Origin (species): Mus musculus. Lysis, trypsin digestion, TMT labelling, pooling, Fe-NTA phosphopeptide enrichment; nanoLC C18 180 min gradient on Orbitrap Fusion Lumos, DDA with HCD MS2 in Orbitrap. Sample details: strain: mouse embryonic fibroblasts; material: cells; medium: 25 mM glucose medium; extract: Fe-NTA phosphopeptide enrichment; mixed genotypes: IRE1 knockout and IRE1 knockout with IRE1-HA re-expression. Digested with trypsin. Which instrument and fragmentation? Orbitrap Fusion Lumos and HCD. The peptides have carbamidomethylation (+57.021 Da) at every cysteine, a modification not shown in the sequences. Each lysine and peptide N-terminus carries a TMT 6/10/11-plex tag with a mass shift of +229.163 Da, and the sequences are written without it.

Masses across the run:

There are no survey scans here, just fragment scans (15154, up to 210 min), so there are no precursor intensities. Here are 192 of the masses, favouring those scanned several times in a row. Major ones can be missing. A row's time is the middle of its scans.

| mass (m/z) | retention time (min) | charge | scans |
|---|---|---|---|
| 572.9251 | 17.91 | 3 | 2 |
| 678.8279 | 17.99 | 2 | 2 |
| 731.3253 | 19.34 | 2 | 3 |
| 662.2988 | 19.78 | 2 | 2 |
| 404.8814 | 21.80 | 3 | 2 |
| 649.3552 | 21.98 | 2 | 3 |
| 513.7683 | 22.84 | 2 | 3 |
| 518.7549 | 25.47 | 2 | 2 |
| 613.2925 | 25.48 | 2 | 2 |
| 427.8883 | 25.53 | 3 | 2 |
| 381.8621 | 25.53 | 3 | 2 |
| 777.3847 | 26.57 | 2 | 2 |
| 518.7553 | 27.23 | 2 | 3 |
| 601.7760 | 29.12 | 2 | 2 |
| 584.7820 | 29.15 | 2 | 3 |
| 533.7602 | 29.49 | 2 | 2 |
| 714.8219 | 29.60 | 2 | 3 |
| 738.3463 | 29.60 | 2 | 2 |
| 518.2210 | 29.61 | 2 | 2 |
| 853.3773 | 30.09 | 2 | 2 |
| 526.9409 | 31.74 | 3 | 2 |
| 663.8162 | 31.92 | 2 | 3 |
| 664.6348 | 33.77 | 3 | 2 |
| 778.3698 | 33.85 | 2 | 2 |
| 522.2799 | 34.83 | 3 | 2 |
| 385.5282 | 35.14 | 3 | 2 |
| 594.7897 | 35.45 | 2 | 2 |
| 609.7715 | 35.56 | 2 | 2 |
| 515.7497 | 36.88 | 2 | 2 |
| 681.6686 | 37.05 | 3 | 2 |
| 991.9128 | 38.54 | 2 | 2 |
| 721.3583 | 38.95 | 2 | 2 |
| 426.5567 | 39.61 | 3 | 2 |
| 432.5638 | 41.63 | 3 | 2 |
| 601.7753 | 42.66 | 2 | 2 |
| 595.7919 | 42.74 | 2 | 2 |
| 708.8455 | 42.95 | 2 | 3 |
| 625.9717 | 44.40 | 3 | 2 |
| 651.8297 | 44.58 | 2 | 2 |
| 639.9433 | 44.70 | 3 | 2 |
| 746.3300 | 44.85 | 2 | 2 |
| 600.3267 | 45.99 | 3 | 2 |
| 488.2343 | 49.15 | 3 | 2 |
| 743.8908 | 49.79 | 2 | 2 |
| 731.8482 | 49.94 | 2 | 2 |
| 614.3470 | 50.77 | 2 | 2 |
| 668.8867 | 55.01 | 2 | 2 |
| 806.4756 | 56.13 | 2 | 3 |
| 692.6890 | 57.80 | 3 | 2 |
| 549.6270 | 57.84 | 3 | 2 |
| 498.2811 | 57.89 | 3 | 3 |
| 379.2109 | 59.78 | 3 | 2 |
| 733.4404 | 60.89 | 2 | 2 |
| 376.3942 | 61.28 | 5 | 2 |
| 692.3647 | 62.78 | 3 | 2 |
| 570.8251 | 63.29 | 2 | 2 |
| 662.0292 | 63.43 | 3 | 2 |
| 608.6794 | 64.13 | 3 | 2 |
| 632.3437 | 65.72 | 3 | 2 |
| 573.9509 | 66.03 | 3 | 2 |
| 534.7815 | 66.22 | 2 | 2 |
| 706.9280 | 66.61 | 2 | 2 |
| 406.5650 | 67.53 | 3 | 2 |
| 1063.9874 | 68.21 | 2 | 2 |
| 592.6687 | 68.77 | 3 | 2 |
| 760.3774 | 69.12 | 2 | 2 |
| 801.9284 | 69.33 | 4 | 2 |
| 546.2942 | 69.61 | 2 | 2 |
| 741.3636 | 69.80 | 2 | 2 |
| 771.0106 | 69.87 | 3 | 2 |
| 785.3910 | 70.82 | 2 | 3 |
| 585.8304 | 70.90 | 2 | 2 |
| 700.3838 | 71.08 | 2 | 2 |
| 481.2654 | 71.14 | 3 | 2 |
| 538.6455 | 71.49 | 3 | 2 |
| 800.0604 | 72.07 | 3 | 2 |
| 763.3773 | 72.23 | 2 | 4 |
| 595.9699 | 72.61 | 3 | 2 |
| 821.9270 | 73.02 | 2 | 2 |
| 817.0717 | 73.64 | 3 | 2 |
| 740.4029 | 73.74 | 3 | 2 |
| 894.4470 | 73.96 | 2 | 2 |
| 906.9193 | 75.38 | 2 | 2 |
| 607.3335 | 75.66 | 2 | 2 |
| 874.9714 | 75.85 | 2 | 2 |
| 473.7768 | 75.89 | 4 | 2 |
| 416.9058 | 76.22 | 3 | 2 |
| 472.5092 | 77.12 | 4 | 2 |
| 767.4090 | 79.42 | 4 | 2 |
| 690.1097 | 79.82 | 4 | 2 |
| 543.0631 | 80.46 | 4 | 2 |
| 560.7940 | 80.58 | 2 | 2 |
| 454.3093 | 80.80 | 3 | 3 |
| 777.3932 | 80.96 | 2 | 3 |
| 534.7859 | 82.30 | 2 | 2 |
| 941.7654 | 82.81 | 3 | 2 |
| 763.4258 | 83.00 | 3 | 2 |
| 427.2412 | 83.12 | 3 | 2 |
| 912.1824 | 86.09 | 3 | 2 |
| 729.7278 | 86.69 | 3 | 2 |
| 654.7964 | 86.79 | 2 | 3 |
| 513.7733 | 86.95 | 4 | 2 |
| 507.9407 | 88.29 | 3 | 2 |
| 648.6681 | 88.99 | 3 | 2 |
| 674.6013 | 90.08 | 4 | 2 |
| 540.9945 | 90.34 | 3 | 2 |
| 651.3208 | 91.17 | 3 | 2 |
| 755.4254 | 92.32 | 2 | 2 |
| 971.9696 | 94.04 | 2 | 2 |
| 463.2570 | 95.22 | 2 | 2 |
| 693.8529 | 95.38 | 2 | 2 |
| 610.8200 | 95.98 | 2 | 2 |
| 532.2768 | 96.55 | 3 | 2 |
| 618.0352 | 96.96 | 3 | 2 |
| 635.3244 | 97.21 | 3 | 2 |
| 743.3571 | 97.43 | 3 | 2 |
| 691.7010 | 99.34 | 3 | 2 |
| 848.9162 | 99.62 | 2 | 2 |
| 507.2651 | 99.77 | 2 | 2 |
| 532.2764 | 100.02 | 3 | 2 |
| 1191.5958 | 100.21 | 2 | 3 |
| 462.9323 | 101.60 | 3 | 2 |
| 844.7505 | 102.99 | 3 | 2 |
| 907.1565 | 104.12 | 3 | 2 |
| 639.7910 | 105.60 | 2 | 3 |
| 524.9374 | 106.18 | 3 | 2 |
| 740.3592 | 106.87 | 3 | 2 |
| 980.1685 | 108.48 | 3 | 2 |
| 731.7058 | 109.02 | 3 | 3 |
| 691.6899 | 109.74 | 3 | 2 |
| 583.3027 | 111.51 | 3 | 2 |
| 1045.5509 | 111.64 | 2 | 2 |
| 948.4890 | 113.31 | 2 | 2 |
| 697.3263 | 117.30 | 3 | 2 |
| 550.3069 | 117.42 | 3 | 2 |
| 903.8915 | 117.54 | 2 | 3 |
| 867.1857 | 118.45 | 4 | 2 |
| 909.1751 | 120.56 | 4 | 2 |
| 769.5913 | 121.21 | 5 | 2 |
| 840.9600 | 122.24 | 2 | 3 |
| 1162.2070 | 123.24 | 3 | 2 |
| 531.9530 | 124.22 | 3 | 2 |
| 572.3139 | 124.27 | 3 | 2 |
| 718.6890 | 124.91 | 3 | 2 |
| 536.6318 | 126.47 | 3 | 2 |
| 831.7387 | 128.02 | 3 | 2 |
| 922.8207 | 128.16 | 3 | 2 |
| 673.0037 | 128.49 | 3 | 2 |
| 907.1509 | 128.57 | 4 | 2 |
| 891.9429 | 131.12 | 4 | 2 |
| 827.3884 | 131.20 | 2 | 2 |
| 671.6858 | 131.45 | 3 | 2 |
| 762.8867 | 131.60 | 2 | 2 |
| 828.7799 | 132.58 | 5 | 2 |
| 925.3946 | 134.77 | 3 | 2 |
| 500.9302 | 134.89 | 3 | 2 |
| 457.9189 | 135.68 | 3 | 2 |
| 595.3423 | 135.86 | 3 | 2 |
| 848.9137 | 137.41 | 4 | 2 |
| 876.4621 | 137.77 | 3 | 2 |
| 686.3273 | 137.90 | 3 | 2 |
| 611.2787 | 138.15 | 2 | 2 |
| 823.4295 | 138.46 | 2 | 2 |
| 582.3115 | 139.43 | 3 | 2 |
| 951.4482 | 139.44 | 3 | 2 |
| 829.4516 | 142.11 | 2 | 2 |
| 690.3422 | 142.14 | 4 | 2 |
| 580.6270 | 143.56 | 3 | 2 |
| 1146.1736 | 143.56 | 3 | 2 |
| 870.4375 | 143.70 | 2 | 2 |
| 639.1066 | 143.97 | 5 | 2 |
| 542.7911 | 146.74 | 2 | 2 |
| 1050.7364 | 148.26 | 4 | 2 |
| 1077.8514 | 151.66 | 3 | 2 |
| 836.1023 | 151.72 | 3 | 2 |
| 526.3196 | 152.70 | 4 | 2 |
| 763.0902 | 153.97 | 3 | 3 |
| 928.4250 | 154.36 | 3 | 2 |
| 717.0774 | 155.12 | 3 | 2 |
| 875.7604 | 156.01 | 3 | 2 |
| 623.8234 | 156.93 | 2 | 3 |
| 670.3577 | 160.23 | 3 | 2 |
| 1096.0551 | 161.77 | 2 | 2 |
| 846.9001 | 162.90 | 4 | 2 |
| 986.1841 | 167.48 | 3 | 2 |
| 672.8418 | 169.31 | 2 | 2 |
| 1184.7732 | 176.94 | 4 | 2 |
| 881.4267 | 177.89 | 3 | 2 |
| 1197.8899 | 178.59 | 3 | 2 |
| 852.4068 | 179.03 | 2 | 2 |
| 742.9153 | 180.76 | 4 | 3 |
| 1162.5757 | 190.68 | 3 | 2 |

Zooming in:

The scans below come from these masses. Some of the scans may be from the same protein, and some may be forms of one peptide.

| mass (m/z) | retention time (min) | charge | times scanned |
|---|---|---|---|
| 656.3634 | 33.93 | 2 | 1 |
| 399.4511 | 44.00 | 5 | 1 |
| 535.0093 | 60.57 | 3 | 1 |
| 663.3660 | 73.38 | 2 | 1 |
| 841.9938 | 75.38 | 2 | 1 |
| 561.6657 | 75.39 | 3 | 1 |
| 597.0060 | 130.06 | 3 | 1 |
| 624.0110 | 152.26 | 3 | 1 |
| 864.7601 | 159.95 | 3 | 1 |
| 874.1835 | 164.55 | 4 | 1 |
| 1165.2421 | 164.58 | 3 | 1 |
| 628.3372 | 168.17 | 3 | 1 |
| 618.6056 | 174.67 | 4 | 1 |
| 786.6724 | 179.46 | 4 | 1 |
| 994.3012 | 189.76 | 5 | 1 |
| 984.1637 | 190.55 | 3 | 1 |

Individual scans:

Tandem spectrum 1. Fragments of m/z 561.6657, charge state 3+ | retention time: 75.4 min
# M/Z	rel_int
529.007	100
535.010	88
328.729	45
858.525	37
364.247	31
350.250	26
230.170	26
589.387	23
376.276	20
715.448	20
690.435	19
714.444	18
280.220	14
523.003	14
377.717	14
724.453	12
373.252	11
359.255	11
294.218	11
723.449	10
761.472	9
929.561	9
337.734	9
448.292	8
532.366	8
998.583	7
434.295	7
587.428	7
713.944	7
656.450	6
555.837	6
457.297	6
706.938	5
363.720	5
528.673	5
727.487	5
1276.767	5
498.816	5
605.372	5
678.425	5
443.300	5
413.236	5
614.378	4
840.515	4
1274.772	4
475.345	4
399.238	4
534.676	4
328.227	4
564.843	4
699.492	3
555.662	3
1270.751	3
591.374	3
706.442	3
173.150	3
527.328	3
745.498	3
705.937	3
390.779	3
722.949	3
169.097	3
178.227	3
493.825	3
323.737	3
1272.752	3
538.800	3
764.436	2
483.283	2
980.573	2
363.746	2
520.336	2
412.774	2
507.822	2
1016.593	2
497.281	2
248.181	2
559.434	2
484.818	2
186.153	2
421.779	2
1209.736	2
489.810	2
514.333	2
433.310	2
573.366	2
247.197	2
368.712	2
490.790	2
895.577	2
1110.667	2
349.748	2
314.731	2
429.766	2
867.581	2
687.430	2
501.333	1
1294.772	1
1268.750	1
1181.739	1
Proposed peptide: KS(+79.97)APATGGVK
Chance of being right: 99%
From: Histone H3.1 (H3c1, P68433) (or a close relative)
Fragment matches: p-H3PO4^3 529.007 | b(2)-H3PO4^2 328.729 | y(7) 858.525 | b(3)-H3PO4^2 364.247 | tag ion 230.170 | y(4) 589.387 | y(1) 376.276 | y(5) 690.435 | b(2)^2 377.717 | b(1)^2 294.218 | y(6) 761.472 | y(8) 929.561 | b(5)-H3PO4^2 448.292 | y(3) 532.366 | y(9)-H3PO4 998.583 | b(1) 587.428 | b(2)-H3PO4 656.450 | b(8)-H3PO4^2 555.837 | b(3)-H3PO4 727.487 | b(6)-H3PO4^2 498.816 | b(9)-H3PO4^2 605.372 | b(3)^2 413.236 | y(7)-H2O 840.515 | y(2) 475.345 | p-H2O^3 555.662 | b(7)-H3PO4^2 527.328 | int. AP 169.097 | b(6)-H2O^2 538.800 | b(4)-H3PO4^2 412.774 | b(5)^2 497.281 | a(1) 559.434 | b(9)-H3PO4 1209.736 | b(2)-H2O^2 368.712 | b(5)-H3PO4 895.577 | b(8)-H3PO4 1110.667 | y(7)^2 429.766

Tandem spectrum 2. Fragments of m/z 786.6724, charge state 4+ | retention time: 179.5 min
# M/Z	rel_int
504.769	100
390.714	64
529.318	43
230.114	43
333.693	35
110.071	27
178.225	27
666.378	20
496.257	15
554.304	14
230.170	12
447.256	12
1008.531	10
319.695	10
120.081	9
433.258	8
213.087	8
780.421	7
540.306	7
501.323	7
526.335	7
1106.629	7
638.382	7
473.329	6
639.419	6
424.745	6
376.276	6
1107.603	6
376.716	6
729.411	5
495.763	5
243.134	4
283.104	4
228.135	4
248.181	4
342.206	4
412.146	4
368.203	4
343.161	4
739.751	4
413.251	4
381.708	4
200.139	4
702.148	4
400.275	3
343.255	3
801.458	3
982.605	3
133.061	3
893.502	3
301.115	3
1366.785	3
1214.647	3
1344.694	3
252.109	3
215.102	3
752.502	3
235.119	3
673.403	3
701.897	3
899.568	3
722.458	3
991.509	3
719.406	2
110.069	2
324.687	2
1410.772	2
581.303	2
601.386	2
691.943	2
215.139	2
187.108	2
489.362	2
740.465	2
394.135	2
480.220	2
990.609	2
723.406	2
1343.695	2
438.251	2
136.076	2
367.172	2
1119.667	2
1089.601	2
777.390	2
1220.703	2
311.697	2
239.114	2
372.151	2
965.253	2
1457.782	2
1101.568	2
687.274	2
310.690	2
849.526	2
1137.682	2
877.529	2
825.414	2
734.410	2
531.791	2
Proposed peptide: no reliable match

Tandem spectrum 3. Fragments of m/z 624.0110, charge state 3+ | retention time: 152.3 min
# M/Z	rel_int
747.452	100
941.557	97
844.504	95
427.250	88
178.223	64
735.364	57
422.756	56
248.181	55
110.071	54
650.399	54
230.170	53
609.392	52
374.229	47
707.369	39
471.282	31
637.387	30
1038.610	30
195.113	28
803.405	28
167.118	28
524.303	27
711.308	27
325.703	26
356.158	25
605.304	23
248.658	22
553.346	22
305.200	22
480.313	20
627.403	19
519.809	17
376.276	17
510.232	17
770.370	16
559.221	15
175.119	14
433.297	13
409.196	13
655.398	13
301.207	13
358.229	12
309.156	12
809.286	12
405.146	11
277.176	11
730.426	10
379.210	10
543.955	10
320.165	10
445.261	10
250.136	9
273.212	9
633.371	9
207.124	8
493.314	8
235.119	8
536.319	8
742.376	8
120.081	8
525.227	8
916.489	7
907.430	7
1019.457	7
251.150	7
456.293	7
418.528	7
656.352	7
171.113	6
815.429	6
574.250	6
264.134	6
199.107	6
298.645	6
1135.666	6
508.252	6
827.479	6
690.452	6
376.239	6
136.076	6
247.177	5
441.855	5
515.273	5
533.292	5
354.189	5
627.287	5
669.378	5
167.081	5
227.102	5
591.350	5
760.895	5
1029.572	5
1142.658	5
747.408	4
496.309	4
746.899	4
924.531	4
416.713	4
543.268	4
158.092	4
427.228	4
Proposed peptide: AGS(+79.97)PLPPPPPPPPLAR
Chance of being right: 99%
From: Basic helix-loop-helix transcription factor scleraxis (Scx, Q64124)
Fragment matches: y(7) 747.452 | y(9) 941.557 | y(8) 844.504 | b(3)-H3PO4 427.250 | b(5) 735.364 | y(8)^2 422.756 | y(6) 650.399 | tag ion 230.170 | y(7)^2 374.229 | a(5) 707.369 | y(9)^2 471.282 | b(5)-H3PO4 637.387 | y(10) 1038.610 | int. PP 195.113 | int. PP-CO 167.118 | b(4)-H3PO4 524.303 | y(6)^2 325.703 | y(5) 553.346 | y(10)^2 519.809 | y(1) 175.119 | b(1) 301.207 | b(2) 358.229 | y(5)^2 277.176 | y(7)-NH3 730.426 | a(1) 273.212 | y(6)-NH3 633.371 | y(5)-NH3 536.319 | b(3) 525.227 | y(4) 456.293 | y(11) 1135.666 | y(8)-NH3 827.479 | p-H3PO4^3 591.350 | y(9)-NH3 924.531 | y(1)-NH3 158.092

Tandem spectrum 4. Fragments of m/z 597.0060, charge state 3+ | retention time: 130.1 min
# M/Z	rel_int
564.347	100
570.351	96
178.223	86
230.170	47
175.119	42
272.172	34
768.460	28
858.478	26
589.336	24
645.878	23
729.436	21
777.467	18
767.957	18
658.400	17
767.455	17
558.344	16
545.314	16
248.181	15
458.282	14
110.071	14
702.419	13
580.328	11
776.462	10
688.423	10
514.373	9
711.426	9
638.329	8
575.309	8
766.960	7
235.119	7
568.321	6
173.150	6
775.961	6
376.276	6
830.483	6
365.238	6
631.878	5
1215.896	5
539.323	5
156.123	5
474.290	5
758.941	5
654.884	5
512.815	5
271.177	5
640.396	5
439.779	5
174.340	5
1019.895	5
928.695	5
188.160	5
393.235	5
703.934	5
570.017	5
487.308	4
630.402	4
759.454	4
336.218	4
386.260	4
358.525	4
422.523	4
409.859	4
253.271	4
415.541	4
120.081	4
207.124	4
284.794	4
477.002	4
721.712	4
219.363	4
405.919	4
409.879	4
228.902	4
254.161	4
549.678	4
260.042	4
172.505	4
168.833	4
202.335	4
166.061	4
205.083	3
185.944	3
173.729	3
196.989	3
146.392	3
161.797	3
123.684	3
Proposed peptide: YQKS(+79.97)TELLIR
Chance of being right: 85%
Competing matches: YQKST(+79.97)ELLIR, probability 15%
Same sequence; the site is what is uncertain.
From: Histone H3.1 (H3c1, P68433) (or a close relative)
Fragment matches (best match): p-H3PO4^3 564.347 | tag ion 230.170 | y(1) 175.119 | b(6)-H3PO4^2 589.336 | b(7)-H3PO4^2 645.878 | b(8)-H3PO4^2 702.419 | y(4) 514.373 | b(6)^2 638.329 | a(1) 365.238 | b(4)-H3PO4^2 474.290 | y(2)-NH3 271.177 | b(3)^2 439.779 | b(1) 393.235

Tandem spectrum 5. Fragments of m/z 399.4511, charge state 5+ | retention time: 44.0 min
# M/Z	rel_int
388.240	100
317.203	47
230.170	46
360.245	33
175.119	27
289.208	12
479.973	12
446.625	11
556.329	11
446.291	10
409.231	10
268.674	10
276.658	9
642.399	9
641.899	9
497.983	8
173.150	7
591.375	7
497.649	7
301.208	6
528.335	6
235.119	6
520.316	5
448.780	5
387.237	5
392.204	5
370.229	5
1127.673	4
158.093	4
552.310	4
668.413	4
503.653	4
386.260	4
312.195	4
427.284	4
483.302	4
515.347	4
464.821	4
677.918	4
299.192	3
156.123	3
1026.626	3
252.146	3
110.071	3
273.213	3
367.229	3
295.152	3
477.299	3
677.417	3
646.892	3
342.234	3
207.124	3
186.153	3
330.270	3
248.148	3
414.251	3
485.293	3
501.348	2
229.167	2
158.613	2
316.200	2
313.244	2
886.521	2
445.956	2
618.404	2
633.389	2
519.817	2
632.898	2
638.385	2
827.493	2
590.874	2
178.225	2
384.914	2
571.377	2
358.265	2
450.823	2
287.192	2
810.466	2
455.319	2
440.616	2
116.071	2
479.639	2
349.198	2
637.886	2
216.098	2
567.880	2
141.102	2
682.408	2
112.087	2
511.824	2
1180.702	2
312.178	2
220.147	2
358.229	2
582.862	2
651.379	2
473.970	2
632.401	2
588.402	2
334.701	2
Proposed peptide: SAPATGGVKKPHR
Chance of being right: 99%
From: Histone H3.1 (H3c1, P68433) (or a close relative)
Fragment matches: b(2) 388.240 | b(1) 317.203 | tag ion 230.170 | a(2) 360.245 | y(1) 175.119 | a(1) 289.208 | y(9)^3 479.973 | y(8)^3 M+1 446.625 | b(4) 556.329 | y(8)^3 446.291 | y(3) 409.231 | a(4) 528.335 | int. PH 235.119 | y(3)-NH3 392.204 | b(2)-H2O 370.229 | y(1)-NH3 158.093 | y(10)^3 503.653 | y(7)^3 427.284 | imm H 110.071 | y(2)-NH3 295.152 | int. PH-CO 207.124 | b(3) 485.293 | int. GGVK 571.377 | int. KP 455.319 | int. TGG 216.098 | imm R-NH3 112.087 | y(2) 312.178

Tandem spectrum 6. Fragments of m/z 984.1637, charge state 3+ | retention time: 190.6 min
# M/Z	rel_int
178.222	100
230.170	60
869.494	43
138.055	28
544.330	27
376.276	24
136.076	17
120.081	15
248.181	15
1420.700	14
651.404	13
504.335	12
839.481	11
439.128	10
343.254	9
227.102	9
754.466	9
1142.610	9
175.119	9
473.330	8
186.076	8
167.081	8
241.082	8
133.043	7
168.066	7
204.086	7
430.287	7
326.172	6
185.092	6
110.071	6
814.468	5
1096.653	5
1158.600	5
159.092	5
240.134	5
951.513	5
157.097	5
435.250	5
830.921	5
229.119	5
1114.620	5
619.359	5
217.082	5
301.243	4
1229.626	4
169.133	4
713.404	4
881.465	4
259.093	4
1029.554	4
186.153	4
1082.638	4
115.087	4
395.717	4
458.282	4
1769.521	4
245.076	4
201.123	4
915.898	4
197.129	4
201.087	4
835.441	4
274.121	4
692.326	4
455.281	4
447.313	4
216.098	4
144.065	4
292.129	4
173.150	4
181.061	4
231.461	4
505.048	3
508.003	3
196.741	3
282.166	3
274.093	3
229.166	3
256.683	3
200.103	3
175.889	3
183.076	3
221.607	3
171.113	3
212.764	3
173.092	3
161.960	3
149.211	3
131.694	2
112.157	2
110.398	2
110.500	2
Proposed peptide: LSNPLDICYDVLCENTYFQK
Chance of being right: 99%
From: WD repeat-containing protein 11 (Wdr11, Q8K1X1)
Fragment matches: tag ion 230.170 | b(6) 869.494 | b(3) 544.330 | y(1) 376.276 | imm Y 136.076 | imm F 120.081 | b(10) 1420.700 | y(3) 651.404 | y(2) 504.335 | int. CYD 439.128 | b(1) 343.254 | b(5) 754.466 | b(8) 1142.610 | imm C(cam) 133.043 | b(2) 430.287 | int. PLD 326.172 | y(4) 814.468 | y(7) 1158.600 | a(8) 1114.620 | y(6) 1029.554

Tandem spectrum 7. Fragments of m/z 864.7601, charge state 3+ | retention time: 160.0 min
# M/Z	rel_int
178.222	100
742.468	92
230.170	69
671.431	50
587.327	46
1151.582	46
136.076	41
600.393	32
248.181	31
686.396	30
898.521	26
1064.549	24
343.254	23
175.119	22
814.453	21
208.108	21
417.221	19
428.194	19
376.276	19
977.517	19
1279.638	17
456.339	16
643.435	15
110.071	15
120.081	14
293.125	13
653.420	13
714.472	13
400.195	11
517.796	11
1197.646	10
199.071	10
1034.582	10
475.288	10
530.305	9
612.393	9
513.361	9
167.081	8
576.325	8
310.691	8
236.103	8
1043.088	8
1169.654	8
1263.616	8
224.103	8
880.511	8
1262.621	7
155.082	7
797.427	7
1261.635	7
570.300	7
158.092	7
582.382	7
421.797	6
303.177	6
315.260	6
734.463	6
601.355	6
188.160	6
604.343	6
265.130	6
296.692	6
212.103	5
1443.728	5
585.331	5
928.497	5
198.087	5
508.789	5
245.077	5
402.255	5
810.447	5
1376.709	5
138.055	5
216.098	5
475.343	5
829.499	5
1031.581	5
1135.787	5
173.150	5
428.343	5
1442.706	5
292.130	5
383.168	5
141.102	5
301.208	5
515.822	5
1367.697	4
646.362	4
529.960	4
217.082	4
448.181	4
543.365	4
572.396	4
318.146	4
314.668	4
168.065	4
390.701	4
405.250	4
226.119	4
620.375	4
Proposed peptide: LLGSAASS(+79.97)PGYQSSYQVGINQR
Chance of being right: 98%
From: CTTNBP2 N-terminal-like protein (Cttnbp2nl, Q99LJ0)
Fragment matches: b(6) 742.468 | tag ion 230.170 | b(5) 671.431 | y(5) 587.327 | y(10) 1151.582 | imm Y 136.076 | b(4) 600.393 | y(6) 686.396 | b(8)-H3PO4 898.521 | y(9) 1064.549 | b(1) 343.254 | y(1) 175.119 | y(7) 814.453 | y(3) 417.221 | y(8) 977.517 | y(11) 1279.638 | b(2) 456.339 | a(5) 643.435 | b(5)-H2O 653.420 | a(6) 714.472 | y(3)-NH3 400.195 | y(4) 530.305 | b(3) 513.361 | y(11)-NH3 M+1 1263.616 | y(11)-NH3 1262.621 | int. PG 155.082 | y(7)-NH3 797.427 | y(11)-H2O 1261.635 | y(5)-NH3 570.300 | y(1)-NH3 158.092 | b(4)-H2O 582.382 | y(2) 303.177 | a(1) 315.260 | int. QS-H2O 198.087 | int. QS 216.098 | b(7) 829.499 | a(2) 428.343 | y(12) 1442.706 | int. YQ 292.130 | a(4) 572.396 | int. PGY 318.146

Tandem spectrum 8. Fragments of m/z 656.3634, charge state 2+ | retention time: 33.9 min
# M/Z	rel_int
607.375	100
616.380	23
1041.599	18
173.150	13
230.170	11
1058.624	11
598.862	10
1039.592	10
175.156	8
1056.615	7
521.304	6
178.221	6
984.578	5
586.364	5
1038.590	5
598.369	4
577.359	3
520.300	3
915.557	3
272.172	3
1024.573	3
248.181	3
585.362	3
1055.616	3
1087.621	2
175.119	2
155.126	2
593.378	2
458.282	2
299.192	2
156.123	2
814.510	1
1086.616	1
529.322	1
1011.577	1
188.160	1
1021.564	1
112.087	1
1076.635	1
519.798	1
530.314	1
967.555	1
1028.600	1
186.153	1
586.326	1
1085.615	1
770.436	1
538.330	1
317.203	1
Proposed peptide: S(+79.97)TGGKAPR
Chance of being right: 98%
From: Histone H3.1 (H3c1, P68433) (or a close relative)
Fragment matches: p-H3PO4^2 607.375 | tag ion 230.170 | y(7) 915.557 | y(2) 272.172 | y(1) 175.119 | y(7)^2 458.282 | y(6) 814.510 | imm R-NH3 112.087

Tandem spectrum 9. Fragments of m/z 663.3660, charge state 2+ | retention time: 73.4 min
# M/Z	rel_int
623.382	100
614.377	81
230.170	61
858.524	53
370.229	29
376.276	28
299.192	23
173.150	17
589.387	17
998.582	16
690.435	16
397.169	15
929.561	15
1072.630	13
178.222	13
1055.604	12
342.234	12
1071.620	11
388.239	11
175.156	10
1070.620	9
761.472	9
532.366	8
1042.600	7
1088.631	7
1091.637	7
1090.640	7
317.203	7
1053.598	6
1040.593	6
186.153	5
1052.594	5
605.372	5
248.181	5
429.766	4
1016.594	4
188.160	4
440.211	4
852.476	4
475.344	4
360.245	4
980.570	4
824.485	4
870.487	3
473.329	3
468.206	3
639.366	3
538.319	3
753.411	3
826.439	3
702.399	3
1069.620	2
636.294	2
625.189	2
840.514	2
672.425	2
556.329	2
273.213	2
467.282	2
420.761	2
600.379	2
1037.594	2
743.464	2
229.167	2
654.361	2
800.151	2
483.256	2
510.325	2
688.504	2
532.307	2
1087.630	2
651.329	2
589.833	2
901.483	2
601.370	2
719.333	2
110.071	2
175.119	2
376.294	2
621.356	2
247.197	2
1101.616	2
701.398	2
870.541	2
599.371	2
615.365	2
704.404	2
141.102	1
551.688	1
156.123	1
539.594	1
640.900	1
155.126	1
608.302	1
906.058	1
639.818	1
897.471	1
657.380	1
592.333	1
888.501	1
Against scan 1, the neutral mass is about 357.26 Da lighter. Recurring here: that scan's y(2), y(3), y(4), y(5), y(6), y(7), y(7)^2 and y(8).
Proposed peptide: S(+79.97)APATGGVK
Chance of being right: 99%
From: Histone H3.1 (H3c1, P68433) (or a close relative)
Fragment matches: p-H3PO4^2 614.377 | tag ion 230.170 | y(7) 858.524 | b(2)-H3PO4 370.229 | y(1) 376.276 | y(4) 589.387 | y(5) 690.435 | b(1) 397.169 | y(8) 929.561 | y(6) 761.472 | y(3) 532.366 | y(7)^2 429.766 | a(2) 440.211 | b(8)-H3PO4 852.476 | y(2) 475.344 | b(2) 468.206 | b(5)-H3PO4 639.366 | b(4)-H3PO4 538.319 | b(7)-H3PO4 753.411 | b(4) 636.294 | y(7)-H2O 840.514 | y(5)-H2O 672.425 | b(3)-H3PO4 467.282 | y(7)-H2O^2 420.761 | y(6)-H2O 743.464 | p-H2O^2 654.361 | int. PATGGV 483.256 | b(5)-H2O 719.333 | a(4) 608.302

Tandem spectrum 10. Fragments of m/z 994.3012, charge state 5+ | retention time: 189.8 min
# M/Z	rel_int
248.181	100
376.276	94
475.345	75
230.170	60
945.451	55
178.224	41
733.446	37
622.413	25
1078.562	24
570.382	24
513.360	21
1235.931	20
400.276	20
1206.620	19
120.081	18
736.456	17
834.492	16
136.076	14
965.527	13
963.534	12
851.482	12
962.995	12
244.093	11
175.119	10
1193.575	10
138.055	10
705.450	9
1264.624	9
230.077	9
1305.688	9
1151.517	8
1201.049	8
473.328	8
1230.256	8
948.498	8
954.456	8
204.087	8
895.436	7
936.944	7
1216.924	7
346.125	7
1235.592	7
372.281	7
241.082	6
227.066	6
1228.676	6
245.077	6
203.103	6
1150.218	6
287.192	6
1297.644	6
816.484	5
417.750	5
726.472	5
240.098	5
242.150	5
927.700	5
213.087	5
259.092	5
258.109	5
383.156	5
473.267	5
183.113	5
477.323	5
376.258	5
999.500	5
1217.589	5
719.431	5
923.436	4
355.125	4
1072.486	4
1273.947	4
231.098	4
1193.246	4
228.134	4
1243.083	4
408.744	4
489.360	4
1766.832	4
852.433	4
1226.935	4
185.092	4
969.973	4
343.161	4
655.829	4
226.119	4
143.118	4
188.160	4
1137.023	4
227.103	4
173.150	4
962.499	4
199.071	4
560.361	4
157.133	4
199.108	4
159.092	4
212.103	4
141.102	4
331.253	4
Proposed peptide: unidentified

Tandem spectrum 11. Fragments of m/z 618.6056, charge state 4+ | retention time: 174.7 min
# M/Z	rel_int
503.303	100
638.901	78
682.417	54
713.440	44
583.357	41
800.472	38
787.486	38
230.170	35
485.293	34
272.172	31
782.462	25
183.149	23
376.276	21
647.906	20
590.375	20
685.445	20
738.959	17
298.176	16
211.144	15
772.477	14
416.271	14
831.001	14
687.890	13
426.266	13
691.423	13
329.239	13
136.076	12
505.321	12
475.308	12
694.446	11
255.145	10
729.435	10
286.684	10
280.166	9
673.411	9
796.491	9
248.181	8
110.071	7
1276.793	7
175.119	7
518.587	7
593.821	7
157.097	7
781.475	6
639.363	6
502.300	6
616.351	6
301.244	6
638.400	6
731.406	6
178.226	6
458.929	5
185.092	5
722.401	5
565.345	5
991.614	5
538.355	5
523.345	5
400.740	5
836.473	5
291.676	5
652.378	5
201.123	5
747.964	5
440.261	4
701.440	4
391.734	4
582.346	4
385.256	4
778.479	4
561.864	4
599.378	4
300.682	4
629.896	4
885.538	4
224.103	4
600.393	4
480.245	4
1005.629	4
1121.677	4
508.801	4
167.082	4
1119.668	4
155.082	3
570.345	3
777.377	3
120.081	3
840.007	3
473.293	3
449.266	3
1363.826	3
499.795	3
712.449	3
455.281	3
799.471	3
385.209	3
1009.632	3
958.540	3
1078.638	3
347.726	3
Proposed peptide: VSSPLSPLSPGIKS(+79.97)PTIPR
Chance of being right: 99%
From: CTTNBP2 N-terminal-like protein (Cttnbp2nl, Q99LJ0)
Fragment matches: b(3) 503.303 | y(10)-H3PO4^2 638.901 | y(11)-H3PO4^2 682.417 | b(5) 713.440 | y(5) 583.357 | b(6) 800.472 | y(13)-H3PO4^2 787.486 | tag ion 230.170 | b(3)-H2O 485.293 | y(2) 272.172 | b(6)-H2O 782.462 | int. PL-CO 183.149 | y(9)-H3PO4^2 590.375 | a(5) 685.445 | y(12)-H3PO4^2 738.959 | int. SPL 298.176 | int. PL 211.144 | a(6) 772.477 | b(2) 416.271 | y(14)-H3PO4^2 831.001 | y(10)^2 687.890 | b(1) 329.239 | y(7)-H3PO4^2 505.321 | a(3) 475.308 | y(2)-NH3 255.145 | int. SPL-H2O 280.166 | y(10)-H3PO4 1276.793 | y(1) 175.119 | int. SP-CO 157.097 | y(9)^2 639.363 | a(1) 301.244 | y(11)^2 731.406 | y(10)^3 458.929 | int. SP 185.092 | y(11)-H2O^2 722.401 | y(5)-H2O 565.345 | y(13)^2 836.473 | y(6)-H3PO4 652.378 | int. LS 201.123 | b(4)-H2O 582.346 | y(3) 385.256 | y(8)-H3PO4^2 561.864 | int. SP-H2O 167.082 | int. PG 155.082 | y(11)-H3PO4 1363.826 | int. SSPL 385.209 | y(7)-H3PO4 1009.632

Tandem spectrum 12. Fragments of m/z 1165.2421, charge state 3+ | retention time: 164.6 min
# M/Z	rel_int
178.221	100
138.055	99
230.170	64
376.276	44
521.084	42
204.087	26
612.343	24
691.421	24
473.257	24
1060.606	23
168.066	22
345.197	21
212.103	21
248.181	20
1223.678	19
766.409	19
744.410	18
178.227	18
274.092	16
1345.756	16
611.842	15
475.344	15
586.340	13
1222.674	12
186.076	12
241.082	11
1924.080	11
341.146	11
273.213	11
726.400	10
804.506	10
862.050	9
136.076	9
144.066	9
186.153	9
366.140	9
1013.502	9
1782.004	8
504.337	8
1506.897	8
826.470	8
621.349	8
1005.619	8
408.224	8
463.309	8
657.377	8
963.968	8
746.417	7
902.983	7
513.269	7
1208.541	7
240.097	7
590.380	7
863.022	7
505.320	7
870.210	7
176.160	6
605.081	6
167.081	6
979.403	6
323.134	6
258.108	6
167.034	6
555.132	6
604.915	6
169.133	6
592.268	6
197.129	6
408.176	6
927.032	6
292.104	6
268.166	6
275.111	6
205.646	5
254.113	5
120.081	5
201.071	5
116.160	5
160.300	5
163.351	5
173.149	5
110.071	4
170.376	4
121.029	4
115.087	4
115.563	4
Proposed peptide: DQLASVPRGS(+79.97)PPDCTCVPAGDTVISEVK
Chance of being right: 90%
From: Microtubule-actin cross-linking factor 1, isoforms 6/7 (Macf1, Q69ZZ9)
Fragment matches: tag ion 230.170 | y(1) 376.276 | y(4) 691.421 | b(2) 473.257 | b(1) 345.197 | b(13)-H3PO4^2 766.409 | b(5) 744.410 | b(10)-H3PO4^2 611.842 | y(2) 475.344 | b(3) 586.340 | b(10)-H3PO4 1222.674 | int. PAGD 341.146 | b(5)-H2O 726.400 | y(5) 804.506 | b(4) 657.377 | int. VPA 268.166

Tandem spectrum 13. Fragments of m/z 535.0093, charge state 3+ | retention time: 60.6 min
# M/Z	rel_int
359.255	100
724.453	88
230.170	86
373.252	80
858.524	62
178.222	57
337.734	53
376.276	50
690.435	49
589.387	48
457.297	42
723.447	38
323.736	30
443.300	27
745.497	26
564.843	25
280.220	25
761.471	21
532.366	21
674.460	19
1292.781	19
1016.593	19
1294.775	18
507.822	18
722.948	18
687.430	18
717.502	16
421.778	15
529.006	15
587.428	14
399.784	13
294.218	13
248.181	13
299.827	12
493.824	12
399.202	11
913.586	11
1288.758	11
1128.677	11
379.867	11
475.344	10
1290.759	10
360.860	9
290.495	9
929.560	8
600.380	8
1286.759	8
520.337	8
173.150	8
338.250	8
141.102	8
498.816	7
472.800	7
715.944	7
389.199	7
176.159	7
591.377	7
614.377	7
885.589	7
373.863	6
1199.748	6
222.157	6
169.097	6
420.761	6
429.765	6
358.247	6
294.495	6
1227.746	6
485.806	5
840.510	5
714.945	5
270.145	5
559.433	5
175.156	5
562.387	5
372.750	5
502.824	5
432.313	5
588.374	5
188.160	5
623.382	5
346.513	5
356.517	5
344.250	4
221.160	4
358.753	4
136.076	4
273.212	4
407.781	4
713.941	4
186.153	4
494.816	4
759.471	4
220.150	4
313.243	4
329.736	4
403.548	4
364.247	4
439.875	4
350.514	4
Against scan 1, this peptide measures about 79.97 Da lighter. Shared peaks include that scan's y(2), y(3), y(4), y(5), y(6), y(7), y(7)^2 and y(8). Shifted by that mass, divided by the ion's charge: scan 1's b(2)^2 to 337.734, b(3)^2 to 373.252, b(5)^2 to 457.297.
Proposed peptide: KSAPATGGVK
Chance of being right: 99%
From: Histone H3.1 (H3c1, P68433) (or a close relative)
Fragment matches: tag ion 230.170 | b(3)^2 373.252 | y(7) 858.524 | b(2)^2 337.734 | y(1) 376.276 | y(5) 690.435 | y(4) 589.387 | b(5)^2 457.297 | b(3) 745.497 | b(8)^2 564.843 | y(6) 761.471 | y(3) 532.366 | b(2) 674.460 | y(9) 1016.593 | b(6)^2 507.822 | a(3) 717.502 | b(4)^2 421.778 | p-H2O^3 529.006 | b(1) 587.428 | b(1)^2 294.218 | b(5) 913.586 | b(8) 1128.677 | y(2) 475.344 | y(8) 929.560 | int. AP-CO 141.102 | b(6)-H2O^2 498.816 | b(9)^2 614.377 | a(5) 885.589 | a(9) 1199.748 | int. AP 169.097 | y(7)-H2O^2 420.761 | y(7)^2 429.765 | b(9) 1227.746 | y(7)-H2O 840.510 | int. PAT 270.145 | a(1) 559.433 | b(3)-H2O^2 364.247

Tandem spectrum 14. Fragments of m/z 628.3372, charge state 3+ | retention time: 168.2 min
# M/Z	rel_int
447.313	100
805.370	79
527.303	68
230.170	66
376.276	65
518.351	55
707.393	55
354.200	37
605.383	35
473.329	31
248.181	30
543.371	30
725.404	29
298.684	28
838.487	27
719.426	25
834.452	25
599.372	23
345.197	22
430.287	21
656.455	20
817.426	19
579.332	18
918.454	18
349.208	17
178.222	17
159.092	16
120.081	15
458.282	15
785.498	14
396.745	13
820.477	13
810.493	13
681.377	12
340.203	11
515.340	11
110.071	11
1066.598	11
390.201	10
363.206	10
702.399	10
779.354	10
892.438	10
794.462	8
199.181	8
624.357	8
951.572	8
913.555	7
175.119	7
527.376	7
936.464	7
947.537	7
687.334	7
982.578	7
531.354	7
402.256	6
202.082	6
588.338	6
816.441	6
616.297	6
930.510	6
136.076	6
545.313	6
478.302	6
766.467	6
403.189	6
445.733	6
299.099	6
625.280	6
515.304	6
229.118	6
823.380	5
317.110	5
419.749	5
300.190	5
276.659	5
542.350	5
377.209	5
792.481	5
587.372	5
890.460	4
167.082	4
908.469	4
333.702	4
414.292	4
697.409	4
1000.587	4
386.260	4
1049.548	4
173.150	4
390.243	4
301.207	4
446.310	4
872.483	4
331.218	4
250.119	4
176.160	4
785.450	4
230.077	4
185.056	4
Proposed peptide: DLS(+79.97)PTLLDNSAAK
Chance of being right: 99%
From: CTTNBP2 N-terminal-like protein (Cttnbp2nl, Q99LJ0)
Fragment matches: y(2) 447.313 | b(5)-H2O 805.370 | b(3)-H3PO4 527.303 | tag ion 230.170 | y(1) 376.276 | y(3) 518.351 | y(4) 605.383 | b(5)-H3PO4 725.404 | b(6)-H3PO4 838.487 | y(5) 719.426 | y(6) 834.452 | b(1) 345.197 | a(2) 430.287 | y(6)-NH3 817.426 | b(6)-H2O 918.454 | b(2) 458.282 | b(8)-H3PO4 1066.598 | y(5)-NH3 702.399 | b(4)-H3PO4 624.357 | b(7)-H3PO4 951.572 | b(6) 936.464 | y(7) 947.537 | int. NS 202.082 | y(6)-H2O 816.441 | y(7)-NH3 930.510 | int. DNS-H2O 299.099 | b(3) 625.280 | int. LD 229.118 | b(5) 823.380 | int. DNS 317.110 | y(4)-H2O 587.372 | a(6) 908.469 | b(7) 1049.548 | int. DN 230.077

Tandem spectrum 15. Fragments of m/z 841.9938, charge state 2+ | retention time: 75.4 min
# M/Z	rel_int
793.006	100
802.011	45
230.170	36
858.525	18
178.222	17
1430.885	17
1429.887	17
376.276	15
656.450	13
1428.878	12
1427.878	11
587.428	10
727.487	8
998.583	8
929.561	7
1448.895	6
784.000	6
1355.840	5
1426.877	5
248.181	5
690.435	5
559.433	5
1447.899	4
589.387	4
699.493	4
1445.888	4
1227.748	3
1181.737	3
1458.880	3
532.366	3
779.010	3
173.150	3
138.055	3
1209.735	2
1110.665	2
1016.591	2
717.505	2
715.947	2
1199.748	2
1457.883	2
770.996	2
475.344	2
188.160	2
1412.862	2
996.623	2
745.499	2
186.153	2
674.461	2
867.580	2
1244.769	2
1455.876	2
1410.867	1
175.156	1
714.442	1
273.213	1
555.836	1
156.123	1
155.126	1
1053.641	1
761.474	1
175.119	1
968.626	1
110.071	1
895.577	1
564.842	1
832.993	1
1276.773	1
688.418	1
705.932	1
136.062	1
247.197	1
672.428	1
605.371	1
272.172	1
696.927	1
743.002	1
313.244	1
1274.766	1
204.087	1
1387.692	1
The same neutral mass as scan 1, at another charge and at about the same time. Recurring here: that scan's y(1), y(2), y(3), y(4), y(5), y(6), y(7) and y(8).
Proposed peptide: KS(+79.97)APATGGVK
Chance of being right: 99%
From: Histone H3.1 (H3c1, P68433) (or a close relative)
Fragment matches: p-H3PO4^2 793.006 | tag ion 230.170 | y(7) 858.525 | y(1) 376.276 | b(2)-H3PO4 656.450 | b(1) 587.428 | b(3)-H3PO4 727.487 | y(9)-H3PO4 998.583 | y(8) 929.561 | y(5) 690.435 | a(1) 559.433 | y(4) 589.387 | y(3) 532.366 | b(9)-H3PO4 1209.735 | b(8)-H3PO4 1110.665 | y(2) 475.344 | b(6)-H3PO4 996.623 | b(8)-H3PO4^2 555.836 | b(7)-H3PO4 1053.641 | y(6) 761.474 | b(5)-H3PO4 895.577 | p-H2O^2 832.993 | y(5)-H2O 672.428 | b(9)-H3PO4^2 605.371

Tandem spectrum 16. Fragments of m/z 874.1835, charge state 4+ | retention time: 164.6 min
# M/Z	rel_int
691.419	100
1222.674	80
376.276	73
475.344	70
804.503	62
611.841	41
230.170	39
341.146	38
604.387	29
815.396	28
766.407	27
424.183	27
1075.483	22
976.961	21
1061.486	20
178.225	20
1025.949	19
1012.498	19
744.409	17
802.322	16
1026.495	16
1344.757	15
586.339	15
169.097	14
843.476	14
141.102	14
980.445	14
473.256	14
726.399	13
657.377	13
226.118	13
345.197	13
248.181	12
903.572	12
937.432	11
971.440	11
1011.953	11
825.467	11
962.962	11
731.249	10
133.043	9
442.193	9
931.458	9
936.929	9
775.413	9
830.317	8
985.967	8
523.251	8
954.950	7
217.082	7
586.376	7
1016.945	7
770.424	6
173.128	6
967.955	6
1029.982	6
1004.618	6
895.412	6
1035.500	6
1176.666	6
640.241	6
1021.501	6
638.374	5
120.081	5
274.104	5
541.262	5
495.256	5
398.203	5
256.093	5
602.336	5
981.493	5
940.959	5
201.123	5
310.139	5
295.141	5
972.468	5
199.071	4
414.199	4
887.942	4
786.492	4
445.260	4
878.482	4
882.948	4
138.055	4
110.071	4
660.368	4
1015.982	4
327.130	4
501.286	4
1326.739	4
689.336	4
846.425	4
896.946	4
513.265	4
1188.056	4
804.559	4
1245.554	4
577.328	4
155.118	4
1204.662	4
Same neutral mass as scan 12, in a different charge state and at about the same time. Shared peaks include that scan's b(2), b(3), b(4), b(5), y(1), y(2), y(4) and y(5).
Proposed peptide: DQLASVPRGS(+79.97)PPDCTCVPAGDTVISEVK
Chance of being right: 99%
From: Microtubule-actin cross-linking factor 1, isoforms 6/7 (Macf1, Q69ZZ9)
Fragment matches: y(4) 691.419 | b(10)-H3PO4 1222.674 | y(1) 376.276 | y(2) 475.344 | y(5) 804.503 | b(10)-H3PO4^2 611.841 | tag ion 230.170 | int. PAGD 341.146 | y(3) 604.387 | b(13)^2 815.396 | b(13)-H3PO4^2 766.407 | b(17)^2 1075.483 | b(16)-H3PO4^2 976.961 | b(16)^2 1025.949 | b(5) 744.409 | b(17)-H3PO4^2 1026.495 | y(11) 1344.757 | b(3) 586.339 | int. PA 169.097 | b(6) 843.476 | int. PA-CO 141.102 | b(2) 473.256 | b(5)-H2O 726.399 | b(4) 657.377 | int. PAG 226.118 | b(1) 345.197 | y(6) 903.572 | b(15)-H2O^2 M+1 937.432 | b(6)-H2O 825.467 | int. PPDCTC 731.249 | imm C(cam) 133.043 | int. PAGDT 442.193 | b(15)-H2O^2 936.929 | int. DT 217.082 | y(3)-H2O 586.376 | b(16)-H2O^2 1016.945 | int. TV-CO 173.128 | y(7) 1004.618 | b(14)^2 895.412 | y(9) 1176.666 | int. GDT 274.104 | int. PAGDTV 541.262 | int. GDT-H2O 256.093 | int. TV 201.123 | int. PPD 310.139 | int. DT-H2O 199.071 | y(5)-H2O 786.492 | a(2) 445.260 | b(11)-H3PO4^2 660.368 | y(11)-H2O 1326.739 | b(14)-H3PO4^2 846.425 | b(15)-H3PO4^2 896.946 | b(21)^2 1245.554 | b(9)^2 577.328

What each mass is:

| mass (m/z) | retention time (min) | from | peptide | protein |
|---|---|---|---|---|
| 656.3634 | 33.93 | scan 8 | S(+79.97)TGGKAPR | H3c1 (or a close relative) |
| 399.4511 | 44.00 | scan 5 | SAPATGGVKKPHR | H3c1 (or a close relative) |
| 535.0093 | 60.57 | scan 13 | KSAPATGGVK | H3c1 (or a close relative) |
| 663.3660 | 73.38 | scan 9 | S(+79.97)APATGGVK | H3c1 (or a close relative) |
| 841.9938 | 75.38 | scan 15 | KS(+79.97)APATGGVK | H3c1 (or a close relative) |
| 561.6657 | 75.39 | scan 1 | KS(+79.97)APATGGVK | H3c1 (or a close relative) |
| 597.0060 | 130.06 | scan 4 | YQKS(+79.97)TELLIR (site uncertain) | H3c1 (or a close relative) |
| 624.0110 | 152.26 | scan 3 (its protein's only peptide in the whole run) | AGS(+79.97)PLPPPPPPPPLAR | Scx (rests on one peptide) |
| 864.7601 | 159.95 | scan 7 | LLGSAASS(+79.97)PGYQSSYQVGINQR | Cttnbp2nl |
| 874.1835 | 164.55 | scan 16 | DQLASVPRGS(+79.97)PPDCTCVPAGDTVISEVK | Macf1 |
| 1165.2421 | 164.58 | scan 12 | DQLASVPRGS(+79.97)PPDCTCVPAGDTVISEVK | Macf1 |
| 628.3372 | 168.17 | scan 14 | DLS(+79.97)PTLLDNSAAK | Cttnbp2nl |
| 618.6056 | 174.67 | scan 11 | VSSPLSPLSPGIKS(+79.97)PTIPR | Cttnbp2nl |
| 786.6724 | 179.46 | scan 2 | unassigned | - |
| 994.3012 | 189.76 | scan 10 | unassigned | - |
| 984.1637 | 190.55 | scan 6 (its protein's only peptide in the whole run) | LSNPLDICYDVLCENTYFQK | Wdr11 (rests on one peptide) |

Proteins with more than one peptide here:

- Scans 1, 4, 5, 8, 9, 13 and 15: 5 peptides of Histone H3.1 (H3c1, P68433). These scans cover residues 11-18, 28-41 and 55-64 of its 136 residues. Each could also come from a close relative.
- Scans 7, 11 and 14: 3 peptides of CTTNBP2 N-terminal-like protein (Cttnbp2nl, Q99LJ0). These scans cover residues 437-458, 486-498 and 554-572 of its 638 residues.